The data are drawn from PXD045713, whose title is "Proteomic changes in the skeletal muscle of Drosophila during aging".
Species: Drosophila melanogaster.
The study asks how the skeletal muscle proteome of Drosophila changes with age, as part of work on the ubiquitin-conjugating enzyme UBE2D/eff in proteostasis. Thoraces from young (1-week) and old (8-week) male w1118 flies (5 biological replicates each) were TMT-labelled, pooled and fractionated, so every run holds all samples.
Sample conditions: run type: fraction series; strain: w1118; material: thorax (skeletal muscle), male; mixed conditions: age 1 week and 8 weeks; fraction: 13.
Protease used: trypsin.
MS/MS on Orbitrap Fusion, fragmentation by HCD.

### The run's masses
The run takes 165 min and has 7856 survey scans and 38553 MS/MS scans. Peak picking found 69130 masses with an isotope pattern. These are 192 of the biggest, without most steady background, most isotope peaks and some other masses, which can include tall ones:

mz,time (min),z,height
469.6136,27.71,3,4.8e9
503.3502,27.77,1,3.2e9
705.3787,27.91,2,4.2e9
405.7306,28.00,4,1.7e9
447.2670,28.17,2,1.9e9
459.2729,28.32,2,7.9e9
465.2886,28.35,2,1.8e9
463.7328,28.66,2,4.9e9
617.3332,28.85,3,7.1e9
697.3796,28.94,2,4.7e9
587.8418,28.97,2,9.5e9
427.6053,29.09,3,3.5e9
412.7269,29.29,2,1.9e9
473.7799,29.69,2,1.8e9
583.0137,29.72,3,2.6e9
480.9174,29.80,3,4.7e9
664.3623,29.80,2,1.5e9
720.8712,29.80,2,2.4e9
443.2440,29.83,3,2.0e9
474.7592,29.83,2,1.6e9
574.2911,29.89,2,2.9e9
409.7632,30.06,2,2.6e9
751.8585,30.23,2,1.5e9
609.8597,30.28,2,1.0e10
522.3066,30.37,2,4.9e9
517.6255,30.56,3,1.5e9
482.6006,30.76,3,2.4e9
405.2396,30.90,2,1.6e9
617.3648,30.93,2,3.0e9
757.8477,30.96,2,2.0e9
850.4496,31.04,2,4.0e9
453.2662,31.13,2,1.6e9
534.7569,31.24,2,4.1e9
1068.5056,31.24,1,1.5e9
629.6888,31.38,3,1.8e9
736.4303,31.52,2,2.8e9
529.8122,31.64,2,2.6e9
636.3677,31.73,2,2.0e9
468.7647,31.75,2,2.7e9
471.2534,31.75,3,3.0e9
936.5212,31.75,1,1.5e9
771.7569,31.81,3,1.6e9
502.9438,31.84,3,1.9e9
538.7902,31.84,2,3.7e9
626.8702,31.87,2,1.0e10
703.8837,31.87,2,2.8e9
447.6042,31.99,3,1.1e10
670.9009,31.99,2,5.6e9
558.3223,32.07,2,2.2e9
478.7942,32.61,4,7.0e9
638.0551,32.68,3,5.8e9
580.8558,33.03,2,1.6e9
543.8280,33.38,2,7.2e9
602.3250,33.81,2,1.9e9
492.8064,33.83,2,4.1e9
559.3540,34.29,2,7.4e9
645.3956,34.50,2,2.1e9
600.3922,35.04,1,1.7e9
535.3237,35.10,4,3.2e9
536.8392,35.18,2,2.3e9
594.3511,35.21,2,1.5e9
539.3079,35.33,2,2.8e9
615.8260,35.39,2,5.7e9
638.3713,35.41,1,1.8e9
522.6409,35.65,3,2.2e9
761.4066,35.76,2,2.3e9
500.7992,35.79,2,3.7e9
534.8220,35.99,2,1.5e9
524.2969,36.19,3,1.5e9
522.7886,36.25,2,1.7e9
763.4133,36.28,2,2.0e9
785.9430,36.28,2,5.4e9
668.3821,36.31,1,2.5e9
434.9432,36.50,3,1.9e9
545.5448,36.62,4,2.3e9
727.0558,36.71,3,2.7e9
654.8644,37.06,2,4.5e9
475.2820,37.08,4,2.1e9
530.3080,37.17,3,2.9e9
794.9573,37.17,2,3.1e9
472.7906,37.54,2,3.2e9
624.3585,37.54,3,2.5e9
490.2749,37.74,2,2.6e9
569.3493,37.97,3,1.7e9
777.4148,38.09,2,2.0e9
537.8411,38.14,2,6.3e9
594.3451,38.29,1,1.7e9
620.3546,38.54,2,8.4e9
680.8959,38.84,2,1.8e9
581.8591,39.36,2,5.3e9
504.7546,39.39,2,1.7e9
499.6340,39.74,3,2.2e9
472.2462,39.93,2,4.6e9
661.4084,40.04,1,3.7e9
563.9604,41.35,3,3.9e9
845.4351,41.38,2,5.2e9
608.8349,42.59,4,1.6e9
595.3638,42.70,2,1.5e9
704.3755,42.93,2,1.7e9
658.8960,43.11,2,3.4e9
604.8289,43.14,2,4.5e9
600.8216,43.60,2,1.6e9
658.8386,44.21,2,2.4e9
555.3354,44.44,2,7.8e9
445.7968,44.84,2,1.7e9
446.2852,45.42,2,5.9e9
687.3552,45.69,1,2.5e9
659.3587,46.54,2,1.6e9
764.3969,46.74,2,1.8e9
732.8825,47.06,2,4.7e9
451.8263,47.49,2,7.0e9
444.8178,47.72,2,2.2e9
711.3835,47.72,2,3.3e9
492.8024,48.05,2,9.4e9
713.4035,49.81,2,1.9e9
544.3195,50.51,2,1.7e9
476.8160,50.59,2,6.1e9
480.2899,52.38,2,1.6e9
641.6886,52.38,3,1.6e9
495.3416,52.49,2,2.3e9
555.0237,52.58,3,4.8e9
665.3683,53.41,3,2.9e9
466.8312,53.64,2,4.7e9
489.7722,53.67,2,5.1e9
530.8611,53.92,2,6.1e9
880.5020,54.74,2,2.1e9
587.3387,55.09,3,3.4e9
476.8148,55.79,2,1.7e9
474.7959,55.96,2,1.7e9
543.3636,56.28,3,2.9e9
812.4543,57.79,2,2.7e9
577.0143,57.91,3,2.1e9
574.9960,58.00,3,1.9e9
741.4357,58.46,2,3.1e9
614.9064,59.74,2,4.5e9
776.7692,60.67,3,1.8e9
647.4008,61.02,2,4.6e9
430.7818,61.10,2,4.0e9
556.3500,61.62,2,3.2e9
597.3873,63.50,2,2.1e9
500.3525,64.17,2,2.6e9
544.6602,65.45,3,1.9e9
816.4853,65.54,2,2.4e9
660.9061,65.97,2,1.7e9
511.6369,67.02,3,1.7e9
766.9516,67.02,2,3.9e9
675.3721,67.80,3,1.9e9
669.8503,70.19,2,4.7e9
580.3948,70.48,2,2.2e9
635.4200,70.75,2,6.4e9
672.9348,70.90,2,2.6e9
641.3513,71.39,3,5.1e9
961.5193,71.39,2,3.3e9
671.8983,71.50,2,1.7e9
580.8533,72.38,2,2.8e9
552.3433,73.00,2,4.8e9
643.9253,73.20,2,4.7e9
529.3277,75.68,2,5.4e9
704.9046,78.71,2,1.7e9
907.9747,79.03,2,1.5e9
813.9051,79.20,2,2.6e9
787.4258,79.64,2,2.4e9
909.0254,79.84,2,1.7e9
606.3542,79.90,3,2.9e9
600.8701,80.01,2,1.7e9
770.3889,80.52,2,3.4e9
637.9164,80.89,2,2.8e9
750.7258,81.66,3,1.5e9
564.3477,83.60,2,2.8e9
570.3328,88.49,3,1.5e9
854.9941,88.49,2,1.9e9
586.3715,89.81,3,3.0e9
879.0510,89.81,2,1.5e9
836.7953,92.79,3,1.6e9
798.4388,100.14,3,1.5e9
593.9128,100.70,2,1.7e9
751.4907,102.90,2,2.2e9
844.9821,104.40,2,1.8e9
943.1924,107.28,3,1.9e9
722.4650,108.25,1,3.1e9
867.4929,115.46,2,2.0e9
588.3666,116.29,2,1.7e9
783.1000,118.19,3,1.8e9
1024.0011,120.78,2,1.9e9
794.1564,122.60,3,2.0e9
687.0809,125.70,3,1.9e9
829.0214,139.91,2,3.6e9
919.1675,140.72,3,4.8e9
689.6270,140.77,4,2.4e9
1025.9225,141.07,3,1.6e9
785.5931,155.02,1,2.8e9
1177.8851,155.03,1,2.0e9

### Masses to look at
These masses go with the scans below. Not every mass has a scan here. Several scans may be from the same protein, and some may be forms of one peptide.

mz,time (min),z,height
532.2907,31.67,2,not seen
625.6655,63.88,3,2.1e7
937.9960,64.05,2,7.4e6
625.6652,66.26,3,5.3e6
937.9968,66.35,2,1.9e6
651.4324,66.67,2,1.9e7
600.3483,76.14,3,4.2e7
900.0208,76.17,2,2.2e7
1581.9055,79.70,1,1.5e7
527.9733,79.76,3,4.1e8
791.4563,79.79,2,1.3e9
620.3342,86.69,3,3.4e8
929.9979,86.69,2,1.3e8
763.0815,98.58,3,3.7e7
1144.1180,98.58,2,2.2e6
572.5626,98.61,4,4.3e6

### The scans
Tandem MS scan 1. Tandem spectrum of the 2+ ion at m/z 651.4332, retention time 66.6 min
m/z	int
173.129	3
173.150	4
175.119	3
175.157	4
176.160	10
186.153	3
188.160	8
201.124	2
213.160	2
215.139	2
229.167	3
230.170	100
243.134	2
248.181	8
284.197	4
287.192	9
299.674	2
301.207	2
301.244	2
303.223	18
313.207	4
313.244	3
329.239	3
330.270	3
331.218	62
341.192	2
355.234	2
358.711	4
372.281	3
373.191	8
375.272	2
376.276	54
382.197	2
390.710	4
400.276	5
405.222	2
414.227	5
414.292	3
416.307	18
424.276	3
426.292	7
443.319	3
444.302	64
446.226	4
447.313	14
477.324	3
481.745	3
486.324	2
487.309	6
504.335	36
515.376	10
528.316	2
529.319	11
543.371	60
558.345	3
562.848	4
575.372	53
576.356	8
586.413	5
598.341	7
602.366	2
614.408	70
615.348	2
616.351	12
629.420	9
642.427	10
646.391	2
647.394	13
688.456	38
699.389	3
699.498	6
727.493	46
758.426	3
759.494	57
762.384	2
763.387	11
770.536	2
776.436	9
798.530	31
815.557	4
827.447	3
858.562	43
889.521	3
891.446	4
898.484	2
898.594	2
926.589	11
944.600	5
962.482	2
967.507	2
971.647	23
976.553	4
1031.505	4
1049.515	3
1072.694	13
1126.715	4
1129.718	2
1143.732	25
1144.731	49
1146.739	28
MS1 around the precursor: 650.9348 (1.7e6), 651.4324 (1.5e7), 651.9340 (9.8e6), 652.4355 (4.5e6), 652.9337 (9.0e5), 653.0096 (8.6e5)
Peptide call: (+229.16)-TIVALAQK(+229.16)
How sure: firm, 99%
Interpreted peaks:
| m/z | ion |
|---|---|
| 213.160 | IV internal |
| 230.170 | whole tag |
| 284.197 | IVA internal |
| 303.223 | a1 |
| 331.218 | b1 |
| 355.234 | VALA internal |
| 376.276 | y1 |
| 416.307 | a2 |
| 426.292 | b2-18 |
| 444.302 | b2 |
| 486.324 | y7^2 |
| 487.309 | y2-17 |
| 504.335 | y2 |
| 515.376 | a3 |
| 543.371 | b3 |
| 558.345 | y3-17 |
| 575.372 | y3 |
| 586.413 | a4 |
| 614.408 | b4 |
| 642.427 | precursor-18^2 |
| 688.456 | y4 |
| 699.498 | a5 |
| 727.493 | b5 |
| 759.494 | y5 |
| 770.536 | a6 |
| 798.530 | b6 |
| 858.562 | y6 |
| 898.594 | a7 |
| 926.589 | b7 |
| 971.647 | y7 |

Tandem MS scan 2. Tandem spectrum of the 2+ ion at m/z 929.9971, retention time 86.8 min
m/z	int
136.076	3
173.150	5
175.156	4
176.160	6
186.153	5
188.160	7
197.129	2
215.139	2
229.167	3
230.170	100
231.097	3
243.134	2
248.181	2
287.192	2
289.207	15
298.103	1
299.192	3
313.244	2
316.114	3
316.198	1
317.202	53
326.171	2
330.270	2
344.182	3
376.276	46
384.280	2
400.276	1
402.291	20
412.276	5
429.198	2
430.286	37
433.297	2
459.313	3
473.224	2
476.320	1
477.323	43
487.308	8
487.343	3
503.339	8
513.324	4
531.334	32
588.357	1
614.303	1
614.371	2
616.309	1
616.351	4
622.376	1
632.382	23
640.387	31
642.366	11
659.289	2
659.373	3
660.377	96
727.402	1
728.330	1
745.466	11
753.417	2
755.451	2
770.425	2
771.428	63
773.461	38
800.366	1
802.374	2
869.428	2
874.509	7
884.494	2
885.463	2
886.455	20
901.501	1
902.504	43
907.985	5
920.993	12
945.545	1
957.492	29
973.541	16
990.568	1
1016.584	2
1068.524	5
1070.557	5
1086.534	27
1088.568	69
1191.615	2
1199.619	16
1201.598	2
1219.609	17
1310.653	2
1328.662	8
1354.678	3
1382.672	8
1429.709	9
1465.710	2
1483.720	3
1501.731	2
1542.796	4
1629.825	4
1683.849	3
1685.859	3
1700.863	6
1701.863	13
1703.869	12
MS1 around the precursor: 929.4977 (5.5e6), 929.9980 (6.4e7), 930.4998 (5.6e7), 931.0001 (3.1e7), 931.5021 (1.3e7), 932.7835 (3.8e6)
Peptide call: (+229.16)-SLTEIEADMYTK(+229.16)
How sure: firm, 99%
Interpreted peaks:
| m/z | ion |
|---|---|
| 136.076 | imm. Y |
| 197.129 | LT-18 internal |
| 215.139 | LT internal |
| 230.170 | whole tag |
| 231.097 | TE internal |
| 243.134 | EI internal |
| 289.207 | a1 |
| 298.103 | EAD-18 internal |
| 316.114 | EAD internal |
| 317.202 | b1 |
| 326.171 | LTE-18 internal |
| 344.182 | LTE internal |
| 376.276 | y1 |
| 402.291 | a2 |
| 412.276 | b2-18 |
| 429.198 | IEAD internal |
| 430.286 | b2 |
| 459.313 | y2-18 |
| 473.224 | TEIE internal |
| 477.323 | y2 |
| 503.339 | a3 |
| 513.324 | b3-18 |
| 531.334 | b3 |
| 622.376 | y3-18 |
| 632.382 | a4 |
| 640.387 | y3 |
| 642.366 | b4-18 |
| 660.377 | b4 |
| 745.466 | a5 |
| 753.417 | y4-18 |
| 755.451 | b5-18 |
| 771.428 | y4 |
| 773.461 | b5 |
| 869.428 | y5-17 |
| 874.509 | a6 |
| 884.494 | b6-18 |
| 886.455 | y5 |
| 902.504 | b6 |
| 920.993 | precursor-18^2 |
| 945.545 | a7 |
| 957.492 | y6 |
| 973.541 | b7 |
| 1068.524 | y7-18 |
| 1070.557 | b8-18 |
| 1086.534 | y7 |
| 1088.568 | b8 |
| 1191.615 | a9 |
| 1199.619 | y8 |
| 1201.598 | b9-18 |
| 1219.609 | b9 |
| 1310.653 | y9-18 |
| 1328.662 | y9 |
| 1354.678 | a10 |
| 1382.672 | b10 |
| 1429.709 | y10 |
| 1465.710 | b11-18 |
| 1483.720 | b11 |
| 1542.796 | y11 |

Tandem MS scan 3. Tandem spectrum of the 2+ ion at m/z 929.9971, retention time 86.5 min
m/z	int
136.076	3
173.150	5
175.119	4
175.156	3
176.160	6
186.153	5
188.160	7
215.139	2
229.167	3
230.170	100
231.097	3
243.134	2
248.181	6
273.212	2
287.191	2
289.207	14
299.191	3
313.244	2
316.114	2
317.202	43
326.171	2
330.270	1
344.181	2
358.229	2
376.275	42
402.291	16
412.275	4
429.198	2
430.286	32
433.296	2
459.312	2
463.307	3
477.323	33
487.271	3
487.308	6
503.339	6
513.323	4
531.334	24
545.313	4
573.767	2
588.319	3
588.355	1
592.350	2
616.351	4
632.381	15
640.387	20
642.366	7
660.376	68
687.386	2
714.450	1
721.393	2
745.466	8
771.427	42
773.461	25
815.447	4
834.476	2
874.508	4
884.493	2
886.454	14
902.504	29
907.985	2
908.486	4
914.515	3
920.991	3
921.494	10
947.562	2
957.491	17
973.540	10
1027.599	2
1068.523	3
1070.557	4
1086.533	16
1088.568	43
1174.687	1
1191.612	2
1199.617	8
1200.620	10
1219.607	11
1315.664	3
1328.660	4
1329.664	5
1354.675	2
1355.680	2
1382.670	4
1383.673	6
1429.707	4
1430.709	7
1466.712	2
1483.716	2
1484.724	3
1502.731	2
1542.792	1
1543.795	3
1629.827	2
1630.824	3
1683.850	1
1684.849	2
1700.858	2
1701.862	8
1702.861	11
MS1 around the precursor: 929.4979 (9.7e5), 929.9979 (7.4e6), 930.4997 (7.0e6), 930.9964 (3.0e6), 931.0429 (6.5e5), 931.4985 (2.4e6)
The same precursor as scan 2 and at about the same time. Recurring here: that scan's y4, y5, y6, y7, y8, y9, y10 and y11.
Peptide call: (+229.16)-SLTEIEADMYTK(+229.16)
How sure: firm, 99%
Interpreted peaks:
| m/z | ion |
|---|---|
| 136.076 | imm. Y |
| 215.139 | LT internal |
| 230.170 | whole tag |
| 231.097 | TE internal |
| 243.134 | EI internal |
| 289.207 | a1 |
| 316.114 | EAD internal |
| 317.202 | b1 |
| 326.171 | LTE-18 internal |
| 344.181 | LTE internal |
| 376.275 | y1 |
| 402.291 | a2 |
| 412.275 | b2-18 |
| 429.198 | IEAD internal |
| 430.286 | b2 |
| 459.312 | y2-18 |
| 477.323 | y2 |
| 503.339 | a3 |
| 513.323 | b3-18 |
| 531.334 | b3 |
| 632.381 | a4 |
| 640.387 | y3 |
| 642.366 | b4-18 |
| 660.376 | b4 |
| 745.466 | a5 |
| 771.427 | y4 |
| 773.461 | b5 |
| 874.508 | a6 |
| 884.493 | b6-18 |
| 886.454 | y5 |
| 902.504 | b6 |
| 920.991 | precursor-18^2 |
| 957.491 | y6 |
| 973.540 | b7 |
| 1068.523 | y7-18 |
| 1070.557 | b8-18 |
| 1086.533 | y7 |
| 1088.568 | b8 |
| 1191.612 | a9 |
| 1199.617 | y8 |
| 1200.620 | y8 13C |
| 1219.607 | b9 |
| 1328.660 | y9 |
| 1329.664 | y9 13C |
| 1354.675 | a10 |
| 1355.680 | a10 13C |
| 1382.670 | b10 |
| 1383.673 | b10 13C |
| 1429.707 | y10 |
| 1430.709 | y10 13C |
| 1483.716 | b11 |
| 1542.792 | y11 |

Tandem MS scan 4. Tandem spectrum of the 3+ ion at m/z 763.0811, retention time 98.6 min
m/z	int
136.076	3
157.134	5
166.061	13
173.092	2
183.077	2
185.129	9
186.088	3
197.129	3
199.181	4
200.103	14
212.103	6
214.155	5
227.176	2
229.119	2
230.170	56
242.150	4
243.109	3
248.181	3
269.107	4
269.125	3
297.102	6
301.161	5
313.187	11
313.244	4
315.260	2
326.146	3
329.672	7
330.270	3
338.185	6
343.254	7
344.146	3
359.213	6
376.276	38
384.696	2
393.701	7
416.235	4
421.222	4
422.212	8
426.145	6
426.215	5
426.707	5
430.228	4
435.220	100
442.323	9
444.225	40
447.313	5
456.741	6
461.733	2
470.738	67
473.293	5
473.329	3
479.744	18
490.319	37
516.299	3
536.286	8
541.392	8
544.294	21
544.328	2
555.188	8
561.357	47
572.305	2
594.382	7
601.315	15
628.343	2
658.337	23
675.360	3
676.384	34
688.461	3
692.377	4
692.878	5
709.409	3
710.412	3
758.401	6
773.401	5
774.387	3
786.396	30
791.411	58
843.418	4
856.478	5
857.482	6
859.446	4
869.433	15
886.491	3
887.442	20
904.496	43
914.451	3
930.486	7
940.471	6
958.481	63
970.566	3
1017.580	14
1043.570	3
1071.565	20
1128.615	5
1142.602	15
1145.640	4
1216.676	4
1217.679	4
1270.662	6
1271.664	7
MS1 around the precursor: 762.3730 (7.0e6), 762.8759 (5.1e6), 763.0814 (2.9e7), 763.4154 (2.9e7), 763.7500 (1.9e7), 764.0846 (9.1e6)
Peptide call: (+229.16)-EGQGGQTALAQLLDDANK(+229.16)
How sure: firm, 99%
Interpreted peaks:
| m/z | ion |
|---|---|
| 157.134 | AL-28 internal |
| 173.092 | TA internal |
| 185.129 | AL internal |
| 186.088 | GQ internal |
| 199.181 | LL-28 internal |
| 200.103 | AQ internal |
| 214.155 | QL-28 internal |
| 227.176 | LL internal |
| 229.119 | LD internal |
| 230.170 | whole tag |
| 242.150 | QL internal |
| 243.109 | GQG internal |
| 313.187 | LAQ internal |
| 344.146 | LDD internal |
| 359.213 | b1 |
| 376.276 | y1 |
| 416.235 | b2 |
| 473.293 | y2-17 |
| 490.319 | y2 |
| 516.299 | a3 |
| 544.294 | b3 |
| 544.328 | y3-17 |
| 561.357 | y3 |
| 601.315 | b4 |
| 658.337 | b5 |
| 676.384 | y4 |
| 758.401 | a6 |
| 773.401 | y5-18 |
| 774.387 | y5-17 |
| 786.396 | b6 |
| 791.411 | y5 |
| 859.446 | a7 |
| 869.433 | b7-18 |
| 886.491 | y6-18 |
| 887.442 | b7 |
| 904.496 | y6 |
| 930.486 | a8 |
| 940.471 | b8-18 |
| 958.481 | b8 |
| 1017.580 | y7 |
| 1043.570 | a9 |
| 1071.565 | b9 |
| 1128.615 | y8-17 |
| 1142.602 | b10 |
| 1145.640 | y8 |
| 1216.676 | y9 |
| 1217.679 | y9 13C |
| 1270.662 | b11 |
| 1271.664 | b11 13C |

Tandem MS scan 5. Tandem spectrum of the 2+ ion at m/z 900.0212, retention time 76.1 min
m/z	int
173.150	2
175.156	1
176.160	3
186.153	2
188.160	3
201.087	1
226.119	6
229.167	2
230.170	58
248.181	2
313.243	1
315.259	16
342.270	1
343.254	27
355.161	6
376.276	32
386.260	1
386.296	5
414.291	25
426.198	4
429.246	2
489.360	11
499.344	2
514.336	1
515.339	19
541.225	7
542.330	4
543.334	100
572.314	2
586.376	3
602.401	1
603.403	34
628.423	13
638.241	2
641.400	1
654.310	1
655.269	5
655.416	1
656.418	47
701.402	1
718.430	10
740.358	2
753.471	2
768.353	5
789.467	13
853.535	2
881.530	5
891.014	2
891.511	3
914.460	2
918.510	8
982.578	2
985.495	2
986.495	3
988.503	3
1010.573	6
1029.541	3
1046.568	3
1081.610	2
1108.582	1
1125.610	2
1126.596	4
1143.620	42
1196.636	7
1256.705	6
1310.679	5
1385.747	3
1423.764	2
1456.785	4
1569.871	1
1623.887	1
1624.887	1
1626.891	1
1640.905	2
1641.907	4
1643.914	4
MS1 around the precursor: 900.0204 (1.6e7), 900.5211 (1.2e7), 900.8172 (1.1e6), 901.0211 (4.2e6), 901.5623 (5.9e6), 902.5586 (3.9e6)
Peptide call: (+229.16)-LAELPQEADNIK(+229.16)
How sure: firm, 99%
Interpreted peaks:
| m/z | ion |
|---|---|
| 201.087 | AE internal |
| 226.119 | PQ internal |
| 230.170 | whole tag |
| 315.259 | a1 |
| 343.254 | b1 |
| 355.161 | PQE internal |
| 376.276 | y1 |
| 386.296 | a2 |
| 414.291 | b2 |
| 426.198 | PQEA internal |
| 489.360 | y2 |
| 515.339 | a3 |
| 541.225 | PQEAD internal |
| 543.334 | b3 |
| 572.314 | y8^2 |
| 586.376 | y3-17 |
| 603.403 | y3 |
| 628.423 | a4 |
| 655.269 | PQEADN internal |
| 656.418 | b4 |
| 701.402 | y4-17 |
| 718.430 | y4 |
| 753.471 | b5 |
| 789.467 | y5 |
| 853.535 | a6 |
| 881.530 | b6 |
| 891.014 | precursor-18^2 |
| 891.511 | precursor-17^2 |
| 918.510 | y6 |
| 982.578 | a7 |
| 1010.573 | b7 |
| 1029.541 | y7-17 |
| 1046.568 | y7 |
| 1081.610 | b8 |
| 1125.610 | y8-18 |
| 1126.596 | y8-17 |
| 1143.620 | y8 |
| 1196.636 | b9 |
| 1256.705 | y9 |
| 1310.679 | b10 |
| 1385.747 | y10 |
| 1423.764 | b11 |
| 1456.785 | y11 |

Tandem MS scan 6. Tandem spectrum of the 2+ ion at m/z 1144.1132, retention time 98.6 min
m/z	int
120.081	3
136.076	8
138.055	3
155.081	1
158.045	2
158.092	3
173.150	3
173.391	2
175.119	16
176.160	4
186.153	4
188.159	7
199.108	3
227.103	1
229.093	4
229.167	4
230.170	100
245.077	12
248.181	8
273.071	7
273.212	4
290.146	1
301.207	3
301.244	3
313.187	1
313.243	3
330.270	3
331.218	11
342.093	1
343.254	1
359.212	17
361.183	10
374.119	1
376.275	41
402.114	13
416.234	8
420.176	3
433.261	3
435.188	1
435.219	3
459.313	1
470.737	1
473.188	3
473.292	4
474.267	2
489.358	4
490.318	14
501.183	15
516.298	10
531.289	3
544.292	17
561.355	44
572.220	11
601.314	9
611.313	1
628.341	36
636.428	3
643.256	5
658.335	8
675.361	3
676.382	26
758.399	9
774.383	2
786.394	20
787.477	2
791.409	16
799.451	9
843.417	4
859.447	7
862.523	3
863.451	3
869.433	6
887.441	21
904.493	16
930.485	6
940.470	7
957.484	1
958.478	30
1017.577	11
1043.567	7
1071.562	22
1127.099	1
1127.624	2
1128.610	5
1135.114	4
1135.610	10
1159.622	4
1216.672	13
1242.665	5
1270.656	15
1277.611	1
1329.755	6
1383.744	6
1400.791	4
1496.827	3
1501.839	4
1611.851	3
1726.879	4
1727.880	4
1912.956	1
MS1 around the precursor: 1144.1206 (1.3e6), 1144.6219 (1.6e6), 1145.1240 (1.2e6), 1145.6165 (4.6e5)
The same neutral mass as scan 4, at another charge and at about the same time. The peaks in common include that scan's y1, y2, y3, y4, y5, y6, y7 and y9.
Peptide call: (+229.16)-EGQGGQTALAQLLDDANK(+229.16)
How sure: good, 90%
Interpreted peaks:
| m/z | ion |
|---|---|
| 230.170 | whole tag |
| 313.187 | LAQ internal |
| 331.218 | a1 |
| 359.212 | b1 |
| 376.275 | y1 |
| 416.234 | b2 |
| 473.292 | y2-17 |
| 490.318 | y2 |
| 516.298 | a3 |
| 544.292 | b3 |
| 561.355 | y3 |
| 601.314 | b4 |
| 658.335 | b5 |
| 676.382 | y4 |
| 758.399 | a6 |
| 774.383 | y5-17 |
| 786.394 | b6 |
| 791.409 | y5 |
| 859.447 | a7 |
| 869.433 | b7-18 |
| 887.441 | b7 |
| 904.493 | y6 |
| 930.485 | a8 |
| 940.470 | b8-18 |
| 958.478 | b8 |
| 1017.577 | y7 |
| 1043.567 | a9 |
| 1071.562 | b9 |
| 1127.624 | y8-18 |
| 1128.610 | y8-17 |
| 1135.114 | precursor-18^2 |
| 1135.610 | precursor-17^2 |
| 1216.672 | y9 |
| 1242.665 | a11 |
| 1270.656 | b11 |
| 1329.755 | y10 |
| 1383.744 | b12 |
| 1400.791 | y11 |
| 1496.827 | b13 |
| 1501.839 | y12 |
| 1611.851 | b14 |
| 1726.879 | b15 |
| 1727.880 | b15 13C |

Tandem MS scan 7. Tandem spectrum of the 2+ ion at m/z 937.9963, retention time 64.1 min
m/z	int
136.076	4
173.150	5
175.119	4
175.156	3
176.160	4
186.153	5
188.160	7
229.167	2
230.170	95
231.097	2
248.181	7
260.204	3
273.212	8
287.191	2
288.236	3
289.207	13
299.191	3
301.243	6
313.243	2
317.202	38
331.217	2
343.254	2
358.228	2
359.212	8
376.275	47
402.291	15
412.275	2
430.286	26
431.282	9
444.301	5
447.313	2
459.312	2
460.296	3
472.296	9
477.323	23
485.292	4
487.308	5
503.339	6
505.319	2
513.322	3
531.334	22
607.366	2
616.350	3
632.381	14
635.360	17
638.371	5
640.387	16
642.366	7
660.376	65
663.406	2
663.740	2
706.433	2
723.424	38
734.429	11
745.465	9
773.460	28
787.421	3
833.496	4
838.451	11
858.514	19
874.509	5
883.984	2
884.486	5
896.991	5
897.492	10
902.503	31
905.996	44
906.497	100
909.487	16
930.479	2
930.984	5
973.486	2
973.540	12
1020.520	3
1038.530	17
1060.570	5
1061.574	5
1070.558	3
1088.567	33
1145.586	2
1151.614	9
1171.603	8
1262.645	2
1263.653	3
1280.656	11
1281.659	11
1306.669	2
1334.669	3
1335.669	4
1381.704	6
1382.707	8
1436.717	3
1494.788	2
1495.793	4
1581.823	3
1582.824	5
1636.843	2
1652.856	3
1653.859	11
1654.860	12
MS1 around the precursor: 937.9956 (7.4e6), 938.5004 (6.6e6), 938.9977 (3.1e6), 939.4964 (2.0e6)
Against scan 2, the neutral mass is about 16.00 Da heavier. The peaks in common include scan 2's b4, b5, b6, b7, b8, y1, y2 and y3. Moved by the same mass: that scan's y4 to 787.421, y6 to 973.486.
Peptide call: (+229.16)-SLTEIEADM(+15.99)YTK(+229.16)
How sure: firm, 99%
Interpreted peaks:
| m/z | ion |
|---|---|
| 136.076 | imm. Y |
| 230.170 | whole tag |
| 289.207 | a1 |
| 317.202 | b1 |
| 376.275 | y1 |
| 402.291 | a2 |
| 412.275 | b2-18 |
| 430.286 | b2 |
| 459.312 | y2-18 |
| 460.296 | y2-17 |
| 477.323 | y2 |
| 503.339 | a3 |
| 513.322 | b3-18 |
| 531.334 | b3 |
| 632.381 | a4 |
| 640.387 | y3 |
| 642.366 | b4-18 |
| 660.376 | b4 |
| 723.424 | y4-64 |
| 745.465 | a5 |
| 773.460 | b5 |
| 787.421 | y4 |
| 838.451 | y5-64 |
| 874.509 | a6 |
| 884.486 | b6-18 |
| 902.503 | b6 |
| 905.996 | precursor-64^2 |
| 909.487 | y6-64 |
| 973.486 | y6 |
| 973.540 | b7 |
| 1038.530 | y7-64 |
| 1060.570 | a8 |
| 1061.574 | a8 13C |
| 1070.558 | b8-18 |
| 1088.567 | b8 |
| 1151.614 | y8-64 |
| 1171.603 | b9-64 |
| 1280.656 | y9-64 |
| 1281.659 | y9-64 13C |
| 1334.669 | b10-64 |
| 1335.669 | b10-64 13C |
| 1381.704 | y10-64 |
| 1382.707 | y10-64 13C |
| 1494.788 | y11-64 |
| 1495.793 | y11-64 13C |

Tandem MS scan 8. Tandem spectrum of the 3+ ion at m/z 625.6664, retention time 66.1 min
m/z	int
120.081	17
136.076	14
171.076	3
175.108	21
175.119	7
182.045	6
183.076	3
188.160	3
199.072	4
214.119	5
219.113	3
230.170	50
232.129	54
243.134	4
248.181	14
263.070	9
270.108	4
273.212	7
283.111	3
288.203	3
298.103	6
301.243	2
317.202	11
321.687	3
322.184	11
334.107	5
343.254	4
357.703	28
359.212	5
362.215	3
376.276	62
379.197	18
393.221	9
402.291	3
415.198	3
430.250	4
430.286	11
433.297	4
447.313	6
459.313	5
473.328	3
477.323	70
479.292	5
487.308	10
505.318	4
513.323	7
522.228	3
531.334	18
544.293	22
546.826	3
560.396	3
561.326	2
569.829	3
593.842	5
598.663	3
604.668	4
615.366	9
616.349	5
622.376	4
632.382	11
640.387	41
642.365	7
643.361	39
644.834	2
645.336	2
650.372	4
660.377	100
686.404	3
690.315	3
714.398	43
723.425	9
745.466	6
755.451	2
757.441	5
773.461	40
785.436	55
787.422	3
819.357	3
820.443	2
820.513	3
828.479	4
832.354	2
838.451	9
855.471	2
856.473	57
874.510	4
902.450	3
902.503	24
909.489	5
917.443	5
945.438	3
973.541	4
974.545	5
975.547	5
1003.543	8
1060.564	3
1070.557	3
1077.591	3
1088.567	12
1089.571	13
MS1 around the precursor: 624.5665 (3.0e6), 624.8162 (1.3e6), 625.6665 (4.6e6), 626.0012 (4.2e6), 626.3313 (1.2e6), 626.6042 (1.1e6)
Same neutral mass as scan 7, at another charge, but 2 min later. Shared peaks include that scan's b5, b6, b7, b8, y1, y2, y3 and y4.
Peptide call: (+229.16)-SLTEIEADM(+15.99)YTK(+229.16)
How sure: firm, 99%
Interpreted peaks:
| m/z | ion |
|---|---|
| 136.076 | imm. Y |
| 230.170 | whole tag |
| 317.202 | b1 |
| 334.107 | ADM(+15.99) internal |
| 376.276 | y1 |
| 402.291 | a2 |
| 430.286 | b2 |
| 459.313 | y2-18 |
| 477.323 | y2 |
| 513.323 | b3-18 |
| 531.334 | b3 |
| 622.376 | y3-18 |
| 632.382 | a4 |
| 640.387 | y3 |
| 642.365 | b4-18 |
| 660.377 | b4 |
| 723.425 | y4-64 |
| 745.466 | a5 |
| 755.451 | b5-18 |
| 773.461 | b5 |
| 787.422 | y4 |
| 838.451 | y5-64 |
| 874.510 | a6 |
| 902.450 | y5 |
| 902.503 | b6 |
| 909.489 | y6-64 |
| 973.541 | b7 |
| 1070.557 | b8-18 |
| 1088.567 | b8 |
| 1089.571 | b8 13C |

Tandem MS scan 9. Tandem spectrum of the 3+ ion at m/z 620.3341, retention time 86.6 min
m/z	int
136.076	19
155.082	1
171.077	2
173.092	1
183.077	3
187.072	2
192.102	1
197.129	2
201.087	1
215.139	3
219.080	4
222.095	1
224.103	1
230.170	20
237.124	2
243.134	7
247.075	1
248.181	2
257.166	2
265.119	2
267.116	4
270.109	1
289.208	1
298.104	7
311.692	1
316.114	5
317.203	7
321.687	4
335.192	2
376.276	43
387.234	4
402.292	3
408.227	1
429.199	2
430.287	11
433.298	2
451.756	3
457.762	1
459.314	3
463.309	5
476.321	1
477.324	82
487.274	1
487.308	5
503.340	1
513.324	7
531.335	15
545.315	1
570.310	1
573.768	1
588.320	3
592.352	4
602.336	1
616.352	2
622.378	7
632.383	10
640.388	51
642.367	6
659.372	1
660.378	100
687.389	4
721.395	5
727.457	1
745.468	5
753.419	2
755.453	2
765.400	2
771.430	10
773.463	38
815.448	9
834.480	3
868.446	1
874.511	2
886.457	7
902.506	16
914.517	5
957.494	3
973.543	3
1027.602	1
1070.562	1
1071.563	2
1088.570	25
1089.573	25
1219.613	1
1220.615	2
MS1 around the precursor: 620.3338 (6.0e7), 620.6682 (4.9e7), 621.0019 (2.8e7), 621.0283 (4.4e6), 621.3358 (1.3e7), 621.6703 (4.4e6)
Same neutral mass as scan 2, at another charge and at about the same time. Recurring here: that scan's b8, b9, y1, y2, y3, y4, y5 and y6.
Peptide call: (+229.16)-SLTEIEADMYTK(+229.16)
How sure: firm, 99%
Interpreted peaks:
| m/z | ion |
|---|---|
| 136.076 | imm. Y |
| 173.092 | EA-28 internal |
| 183.077 | EA-18 internal |
| 187.072 | AD internal |
| 197.129 | LT-18 internal |
| 201.087 | EA internal |
| 215.139 | LT internal |
| 219.080 | DM-28 internal |
| 230.170 | whole tag |
| 237.124 | YT-28 internal |
| 243.134 | EI internal |
| 247.075 | DM internal |
| 265.119 | YT internal |
| 289.208 | a1 |
| 298.104 | EAD-18 internal |
| 311.692 | y3-18^2 |
| 316.114 | EAD internal |
| 317.203 | b1 |
| 376.276 | y1 |
| 402.292 | a2 |
| 429.199 | IEAD internal |
| 430.287 | b2 |
| 459.314 | y2-18 |
| 477.324 | y2 |
| 503.340 | a3 |
| 513.324 | b3-18 |
| 531.335 | b3 |
| 622.378 | y3-18 |
| 632.383 | a4 |
| 640.388 | y3 |
| 642.367 | b4-18 |
| 660.378 | b4 |
| 745.468 | a5 |
| 753.419 | y4-18 |
| 755.453 | b5-18 |
| 771.430 | y4 |
| 773.463 | b5 |
| 868.446 | y5-18 |
| 874.511 | a6 |
| 886.457 | y5 |
| 902.506 | b6 |
| 957.494 | y6 |
| 973.543 | b7 |
| 1070.562 | b8-18 |
| 1071.563 | b8-18 13C |
| 1088.570 | b8 |
| 1089.573 | b8 13C |
| 1219.613 | b9 |
| 1220.615 | b9 13C |

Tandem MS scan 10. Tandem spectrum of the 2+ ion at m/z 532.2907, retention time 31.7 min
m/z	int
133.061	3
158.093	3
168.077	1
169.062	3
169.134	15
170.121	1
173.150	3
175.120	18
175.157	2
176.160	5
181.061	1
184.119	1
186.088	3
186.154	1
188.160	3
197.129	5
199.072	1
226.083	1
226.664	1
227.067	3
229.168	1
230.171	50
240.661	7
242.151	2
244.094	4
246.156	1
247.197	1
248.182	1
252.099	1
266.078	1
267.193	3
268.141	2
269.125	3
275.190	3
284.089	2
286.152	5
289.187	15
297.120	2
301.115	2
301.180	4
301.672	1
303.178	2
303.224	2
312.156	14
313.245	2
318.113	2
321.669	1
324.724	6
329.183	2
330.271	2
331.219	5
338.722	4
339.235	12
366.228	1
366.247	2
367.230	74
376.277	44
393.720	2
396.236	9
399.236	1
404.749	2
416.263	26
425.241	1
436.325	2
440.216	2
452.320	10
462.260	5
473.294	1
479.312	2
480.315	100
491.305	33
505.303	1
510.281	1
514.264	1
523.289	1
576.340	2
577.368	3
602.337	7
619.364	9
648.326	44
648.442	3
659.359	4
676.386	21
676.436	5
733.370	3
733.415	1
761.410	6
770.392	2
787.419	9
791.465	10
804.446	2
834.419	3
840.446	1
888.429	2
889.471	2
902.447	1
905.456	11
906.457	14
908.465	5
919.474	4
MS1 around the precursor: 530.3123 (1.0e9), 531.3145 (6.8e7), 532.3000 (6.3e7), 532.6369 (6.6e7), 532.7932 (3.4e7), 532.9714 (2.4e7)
Peptide call: (+229.16)-TMADIQR
How sure: firm, 98%
Interpreted peaks:
| m/z | ion |
|---|---|
| 158.093 | y1-17 |
| 175.120 | y1 |
| 230.171 | whole tag |
| 286.152 | y2-17 |
| 303.178 | y2 |
| 303.224 | a1 |
| 331.219 | b1 |
| 399.236 | y3-17 |
| 416.263 | y3 |
| 462.260 | b2 |
| 505.303 | a3 |
| 514.264 | y4-17 |
| 523.289 | precursor-18^2 |
| 648.326 | b4 |
| 733.370 | y6 |
| 733.415 | a5 |
| 761.410 | b5 |
| 889.471 | b6 |
Likely interfering peptide: (+229.16)-HLPVDQGQDK(+229.16)/3 at m/z 532.30, with y1 376.277, b2 480.315, y2 491.305, b3 577.368, y3 619.364, y4 676.386, b4 676.436, b5 791.465, y5 804.446, y6 919.474

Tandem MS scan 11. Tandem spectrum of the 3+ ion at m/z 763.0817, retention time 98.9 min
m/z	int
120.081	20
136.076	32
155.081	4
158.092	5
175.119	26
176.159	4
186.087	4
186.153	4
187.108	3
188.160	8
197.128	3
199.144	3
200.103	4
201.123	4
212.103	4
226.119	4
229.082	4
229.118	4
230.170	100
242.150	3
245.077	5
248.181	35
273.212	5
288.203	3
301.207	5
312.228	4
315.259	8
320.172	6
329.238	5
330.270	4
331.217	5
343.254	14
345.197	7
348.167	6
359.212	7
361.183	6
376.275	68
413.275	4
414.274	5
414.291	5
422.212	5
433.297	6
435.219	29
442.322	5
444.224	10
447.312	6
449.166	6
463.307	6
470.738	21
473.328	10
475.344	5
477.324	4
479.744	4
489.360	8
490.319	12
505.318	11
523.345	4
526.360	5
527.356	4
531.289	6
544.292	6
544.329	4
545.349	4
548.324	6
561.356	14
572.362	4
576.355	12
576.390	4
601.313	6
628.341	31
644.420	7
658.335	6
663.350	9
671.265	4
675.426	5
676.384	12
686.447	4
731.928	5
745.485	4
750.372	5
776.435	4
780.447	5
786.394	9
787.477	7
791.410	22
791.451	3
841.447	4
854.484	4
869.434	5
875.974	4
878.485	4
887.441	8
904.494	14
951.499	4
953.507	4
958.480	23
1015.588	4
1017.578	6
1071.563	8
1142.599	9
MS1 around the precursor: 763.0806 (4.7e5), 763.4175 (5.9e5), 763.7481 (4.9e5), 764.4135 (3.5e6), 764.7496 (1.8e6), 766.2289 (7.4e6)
Same precursor as scan 4 and at about the same time. Shared peaks include that scan's b10, y1, y2, y3, y4, y5, y6 and y7.
Peptide call: (+229.16)-EGQGGQTALAQLLDDANK(+229.16)
How sure: firm, 99%
Interpreted peaks:
| m/z | ion |
|---|---|
| 230.170 | whole tag |
| 331.217 | a1 |
| 359.212 | b1 |
| 376.275 | y1 |
| 490.319 | y2 |
| 544.292 | b3 |
| 544.329 | y3-17 |
| 561.356 | y3 |
| 601.313 | b4 |
| 658.335 | b5 |
| 676.384 | y4 |
| 786.394 | b6 |
| 791.410 | y5 |
| 869.434 | b7-18 |
| 887.441 | b7 |
| 904.494 | y6 |
| 958.480 | b8 |
| 1017.578 | y7 |
| 1071.563 | b9 |
| 1142.599 | b10 |

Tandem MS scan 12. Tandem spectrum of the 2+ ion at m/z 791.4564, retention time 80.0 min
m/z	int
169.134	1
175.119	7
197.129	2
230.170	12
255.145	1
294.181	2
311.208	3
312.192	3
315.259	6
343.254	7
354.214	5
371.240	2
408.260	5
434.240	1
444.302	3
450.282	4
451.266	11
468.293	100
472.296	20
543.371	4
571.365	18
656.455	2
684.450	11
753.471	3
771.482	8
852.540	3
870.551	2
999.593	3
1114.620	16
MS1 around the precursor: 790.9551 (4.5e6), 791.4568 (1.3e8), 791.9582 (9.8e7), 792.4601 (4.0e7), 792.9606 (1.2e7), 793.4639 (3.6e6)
Peptide call: (+229.16)-IEVISVEDPPVR
How sure: firm, 99%
Interpreted peaks:
| m/z | ion |
|---|---|
| 169.134 | PV-28 internal |
| 175.119 | y1 |
| 197.129 | PV internal |
| 230.170 | whole tag |
| 294.181 | PPV internal |
| 315.259 | a1 |
| 343.254 | b1 |
| 354.214 | y3-17 |
| 371.240 | y3 |
| 444.302 | a2 |
| 450.282 | y4-18 |
| 451.266 | y4-17 |
| 468.293 | y4 |
| 472.296 | b2 |
| 543.371 | a3 |
| 571.365 | b3 |
| 656.455 | a4 |
| 684.450 | b4 |
| 753.471 | b5-18 |
| 771.482 | b5 |
| 852.540 | b6-18 |
| 870.551 | b6 |
| 999.593 | b7 |
| 1114.620 | b8 |

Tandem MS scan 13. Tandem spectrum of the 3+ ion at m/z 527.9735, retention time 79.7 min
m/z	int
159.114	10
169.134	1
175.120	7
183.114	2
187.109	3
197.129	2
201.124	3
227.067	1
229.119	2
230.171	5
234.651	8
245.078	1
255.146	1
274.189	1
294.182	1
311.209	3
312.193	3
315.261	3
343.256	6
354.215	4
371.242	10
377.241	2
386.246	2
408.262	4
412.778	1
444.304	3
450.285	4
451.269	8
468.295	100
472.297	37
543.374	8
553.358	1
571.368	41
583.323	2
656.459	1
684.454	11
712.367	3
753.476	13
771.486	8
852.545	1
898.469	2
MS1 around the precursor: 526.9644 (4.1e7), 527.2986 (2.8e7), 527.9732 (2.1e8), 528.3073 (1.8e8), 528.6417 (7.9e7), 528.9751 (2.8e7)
The same neutral mass as scan 12, in a different charge state and at about the same time. The peaks in common include that scan's b1, b2, b3, b4, b5, y1, y3 and y4.
Peptide call: (+229.16)-IEVISVEDPPVR
How sure: firm, 99%
Interpreted peaks:
| m/z | ion |
|---|---|
| 159.114 | SV-28 internal |
| 169.134 | PV-28 internal |
| 175.120 | y1 |
| 183.114 | IS-18 internal |
| 187.109 | SV internal |
| 197.129 | PV internal |
| 201.124 | IS internal |
| 227.067 | ED-18 internal |
| 229.119 | EV internal |
| 230.171 | whole tag |
| 234.651 | y4^2 |
| 245.078 | ED internal |
| 274.189 | y2 |
| 294.182 | PPV internal |
| 315.261 | a1 |
| 343.256 | b1 |
| 354.215 | y3-17 |
| 371.242 | y3 |
| 444.304 | a2 |
| 450.285 | y4-18 |
| 451.269 | y4-17 |
| 468.295 | y4 |
| 472.297 | b2 |
| 543.374 | a3 |
| 553.358 | b3-18 |
| 571.368 | b3 |
| 583.323 | y5 |
| 656.459 | a4 |
| 684.454 | b4 |
| 712.367 | y6 |
| 753.476 | b5-18 |
| 771.486 | b5 |
| 852.545 | b6-18 |
| 898.469 | y8 |

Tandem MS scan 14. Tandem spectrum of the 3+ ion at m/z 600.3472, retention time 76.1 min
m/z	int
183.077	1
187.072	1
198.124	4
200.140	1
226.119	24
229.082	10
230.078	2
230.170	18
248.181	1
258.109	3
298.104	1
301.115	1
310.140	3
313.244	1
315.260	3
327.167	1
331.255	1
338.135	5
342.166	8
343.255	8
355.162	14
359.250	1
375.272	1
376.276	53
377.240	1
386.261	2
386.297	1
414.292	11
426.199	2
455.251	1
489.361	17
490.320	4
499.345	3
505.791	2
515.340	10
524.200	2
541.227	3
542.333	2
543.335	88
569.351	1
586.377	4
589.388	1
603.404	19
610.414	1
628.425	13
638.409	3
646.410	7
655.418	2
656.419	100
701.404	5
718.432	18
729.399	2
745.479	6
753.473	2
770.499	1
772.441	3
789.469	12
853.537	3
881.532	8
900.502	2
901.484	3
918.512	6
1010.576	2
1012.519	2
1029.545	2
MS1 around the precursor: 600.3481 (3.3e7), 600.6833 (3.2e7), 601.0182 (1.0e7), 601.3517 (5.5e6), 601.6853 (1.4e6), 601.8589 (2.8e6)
The same neutral mass as scan 5, in a different charge state and at about the same time. Shared peaks include that scan's b6, b7, y1, y2, y3, y4, y5 and y6.
Peptide call: (+229.16)-LAELPQEADNIK(+229.16)
How sure: firm, 99%
Interpreted peaks:
| m/z | ion |
|---|---|
| 187.072 | AD internal |
| 198.124 | PQ-28 internal |
| 226.119 | PQ internal |
| 230.078 | DN internal |
| 230.170 | whole tag |
| 258.109 | QE internal |
| 301.115 | ADN internal |
| 315.260 | a1 |
| 343.255 | b1 |
| 355.162 | PQE internal |
| 359.250 | y1-17 |
| 376.276 | y1 |
| 386.297 | a2 |
| 414.292 | b2 |
| 426.199 | PQEA internal |
| 489.361 | y2 |
| 515.340 | a3 |
| 541.227 | PQEAD internal |
| 543.335 | b3 |
| 586.377 | y3-17 |
| 603.404 | y3 |
| 628.425 | a4 |
| 638.409 | b4-18 |
| 656.419 | b4 |
| 701.404 | y4-17 |
| 718.432 | y4 |
| 753.473 | b5 |
| 772.441 | y5-17 |
| 789.469 | y5 |
| 853.537 | a6 |
| 881.532 | b6 |
| 900.502 | y6-18 |
| 901.484 | y6-17 |
| 918.512 | y6 |
| 1010.576 | b7 |
| 1029.545 | y7-17 |

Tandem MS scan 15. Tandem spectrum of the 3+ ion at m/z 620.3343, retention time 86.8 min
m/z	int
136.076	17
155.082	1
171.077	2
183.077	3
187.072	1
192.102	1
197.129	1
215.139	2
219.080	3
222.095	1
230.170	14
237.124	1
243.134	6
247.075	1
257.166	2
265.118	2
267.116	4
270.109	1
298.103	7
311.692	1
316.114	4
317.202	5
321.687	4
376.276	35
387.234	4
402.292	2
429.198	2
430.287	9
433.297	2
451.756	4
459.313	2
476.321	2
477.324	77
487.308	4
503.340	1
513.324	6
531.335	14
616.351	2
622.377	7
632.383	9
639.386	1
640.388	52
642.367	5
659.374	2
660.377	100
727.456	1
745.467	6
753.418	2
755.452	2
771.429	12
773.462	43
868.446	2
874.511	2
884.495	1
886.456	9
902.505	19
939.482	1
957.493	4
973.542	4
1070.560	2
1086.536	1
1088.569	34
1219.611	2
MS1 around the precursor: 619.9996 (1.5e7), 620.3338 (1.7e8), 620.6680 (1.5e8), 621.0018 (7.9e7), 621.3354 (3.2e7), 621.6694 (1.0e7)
Same precursor as scan 9 and at about the same time. The peaks in common include scan 9's b8, b9, y1, y2, y3, y4, y5 and y6.
Peptide call: (+229.16)-SLTEIEADMYTK(+229.16)
How sure: firm, 99%
Interpreted peaks:
| m/z | ion |
|---|---|
| 136.076 | imm. Y |
| 187.072 | AD internal |
| 197.129 | LT-18 internal |
| 215.139 | LT internal |
| 219.080 | DM-28 internal |
| 230.170 | whole tag |
| 237.124 | YT-28 internal |
| 243.134 | EI internal |
| 247.075 | DM internal |
| 265.118 | YT internal |
| 298.103 | EAD-18 internal |
| 311.692 | y3-18^2 |
| 316.114 | EAD internal |
| 317.202 | b1 |
| 376.276 | y1 |
| 402.292 | a2 |
| 429.198 | IEAD internal |
| 430.287 | b2 |
| 459.313 | y2-18 |
| 477.324 | y2 |
| 503.340 | a3 |
| 513.324 | b3-18 |
| 531.335 | b3 |
| 622.377 | y3-18 |
| 632.383 | a4 |
| 640.388 | y3 |
| 642.367 | b4-18 |
| 660.377 | b4 |
| 745.467 | a5 |
| 753.418 | y4-18 |
| 755.452 | b5-18 |
| 771.429 | y4 |
| 773.462 | b5 |
| 868.446 | y5-18 |
| 874.511 | a6 |
| 884.495 | b6-18 |
| 886.456 | y5 |
| 902.505 | b6 |
| 939.482 | y6-18 |
| 957.493 | y6 |
| 973.542 | b7 |
| 1070.560 | b8-18 |
| 1086.536 | y7 |
| 1088.569 | b8 |
| 1219.611 | b9 |

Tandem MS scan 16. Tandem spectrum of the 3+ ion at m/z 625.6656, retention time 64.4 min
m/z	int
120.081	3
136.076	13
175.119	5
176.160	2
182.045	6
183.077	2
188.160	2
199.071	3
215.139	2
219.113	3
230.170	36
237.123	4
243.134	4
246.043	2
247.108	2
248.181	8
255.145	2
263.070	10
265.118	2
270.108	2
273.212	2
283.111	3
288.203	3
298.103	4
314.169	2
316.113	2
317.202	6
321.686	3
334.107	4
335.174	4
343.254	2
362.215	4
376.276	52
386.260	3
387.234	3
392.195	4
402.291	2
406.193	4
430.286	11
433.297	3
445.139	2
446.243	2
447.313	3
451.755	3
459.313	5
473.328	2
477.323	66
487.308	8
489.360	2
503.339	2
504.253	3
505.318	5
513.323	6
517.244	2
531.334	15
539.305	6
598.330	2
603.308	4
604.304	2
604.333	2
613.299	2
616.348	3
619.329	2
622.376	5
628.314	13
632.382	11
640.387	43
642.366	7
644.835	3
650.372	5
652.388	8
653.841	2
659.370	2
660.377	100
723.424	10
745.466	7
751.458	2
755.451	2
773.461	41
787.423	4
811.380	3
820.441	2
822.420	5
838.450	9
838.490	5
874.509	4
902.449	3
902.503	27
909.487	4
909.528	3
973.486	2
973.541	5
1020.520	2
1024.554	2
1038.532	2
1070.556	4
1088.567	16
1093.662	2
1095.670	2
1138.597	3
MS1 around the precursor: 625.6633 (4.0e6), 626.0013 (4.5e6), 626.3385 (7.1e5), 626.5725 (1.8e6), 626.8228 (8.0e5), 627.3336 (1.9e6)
Same precursor as scan 8, but 2 min earlier. The peaks in common include that scan's b6, b7, b8, y1, y2, y3, y4 and y5.
Peptide call: (+229.16)-SLTEIEADM(+15.99)YTK(+229.16)
How sure: firm, 99%
Interpreted peaks:
| m/z | ion |
|---|---|
| 136.076 | imm. Y |
| 215.139 | LT internal |
| 230.170 | whole tag |
| 237.123 | YT-28 internal |
| 243.134 | EI internal |
| 247.108 | YT-18 internal |
| 263.070 | DM(+15.99) internal |
| 265.118 | YT internal |
| 298.103 | EAD-18 internal |
| 314.169 | IEA internal |
| 316.113 | EAD internal |
| 317.202 | b1 |
| 334.107 | ADM(+15.99) internal |
| 376.276 | y1 |
| 402.291 | a2 |
| 430.286 | b2 |
| 459.313 | y2-18 |
| 477.323 | y2 |
| 503.339 | a3 |
| 513.323 | b3-18 |
| 531.334 | b3 |
| 604.333 | precursor-64^3 |
| 622.376 | y3-18 |
| 632.382 | a4 |
| 640.387 | y3 |
| 642.366 | b4-18 |
| 660.377 | b4 |
| 723.424 | y4-64 |
| 745.466 | a5 |
| 755.451 | b5-18 |
| 773.461 | b5 |
| 787.423 | y4 |
| 838.450 | y5-64 |
| 874.509 | a6 |
| 902.449 | y5 |
| 902.503 | b6 |
| 909.487 | y6-64 |
| 973.486 | y6 |
| 973.541 | b7 |
| 1038.532 | y7-64 |
| 1070.556 | b8-18 |
| 1088.567 | b8 |

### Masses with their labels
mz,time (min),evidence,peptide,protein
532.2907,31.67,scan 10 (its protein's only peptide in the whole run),(+229.16)-TMADIQR,Bbd (rests on one peptide)
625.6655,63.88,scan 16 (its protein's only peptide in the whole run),(+229.16)-SLTEIEADM(+15.99)YTK(+229.16),Glycogen debranching enzyme (C7LAB1) (rests on one peptide)
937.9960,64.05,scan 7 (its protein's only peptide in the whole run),(+229.16)-SLTEIEADM(+15.99)YTK(+229.16),Glycogen debranching enzyme (C7LAB1) (rests on one peptide)
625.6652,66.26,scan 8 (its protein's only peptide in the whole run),(+229.16)-SLTEIEADM(+15.99)YTK(+229.16),Glycogen debranching enzyme (C7LAB1) (rests on one peptide)
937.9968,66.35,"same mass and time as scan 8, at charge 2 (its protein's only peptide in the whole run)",(+229.16)-SLTEIEADM(+15.99)YTK(+229.16),Glycogen debranching enzyme (C7LAB1) (rests on one peptide)
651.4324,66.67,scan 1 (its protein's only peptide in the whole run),(+229.16)-TIVALAQK(+229.16),c11.1 (rests on one peptide)
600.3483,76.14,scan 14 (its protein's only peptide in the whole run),(+229.16)-LAELPQEADNIK(+229.16),Nt5a (rests on one peptide)
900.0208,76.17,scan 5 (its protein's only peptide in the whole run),(+229.16)-LAELPQEADNIK(+229.16),Nt5a (rests on one peptide)
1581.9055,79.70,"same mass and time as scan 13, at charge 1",(+229.16)-IEVISVEDPPVR,Etfb
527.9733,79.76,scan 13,(+229.16)-IEVISVEDPPVR,Etfb
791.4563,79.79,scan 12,(+229.16)-IEVISVEDPPVR,Etfb
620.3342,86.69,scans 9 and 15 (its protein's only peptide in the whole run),(+229.16)-SLTEIEADMYTK(+229.16),Glycogen debranching enzyme (C7LAB1) (rests on one peptide)
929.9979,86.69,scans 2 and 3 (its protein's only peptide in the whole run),(+229.16)-SLTEIEADMYTK(+229.16),Glycogen debranching enzyme (C7LAB1) (rests on one peptide)
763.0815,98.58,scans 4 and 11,(+229.16)-EGQGGQTALAQLLDDANK(+229.16),hook
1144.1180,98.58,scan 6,(+229.16)-EGQGGQTALAQLLDDANK(+229.16),hook
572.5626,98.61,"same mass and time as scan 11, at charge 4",(+229.16)-EGQGGQTALAQLLDDANK(+229.16),hook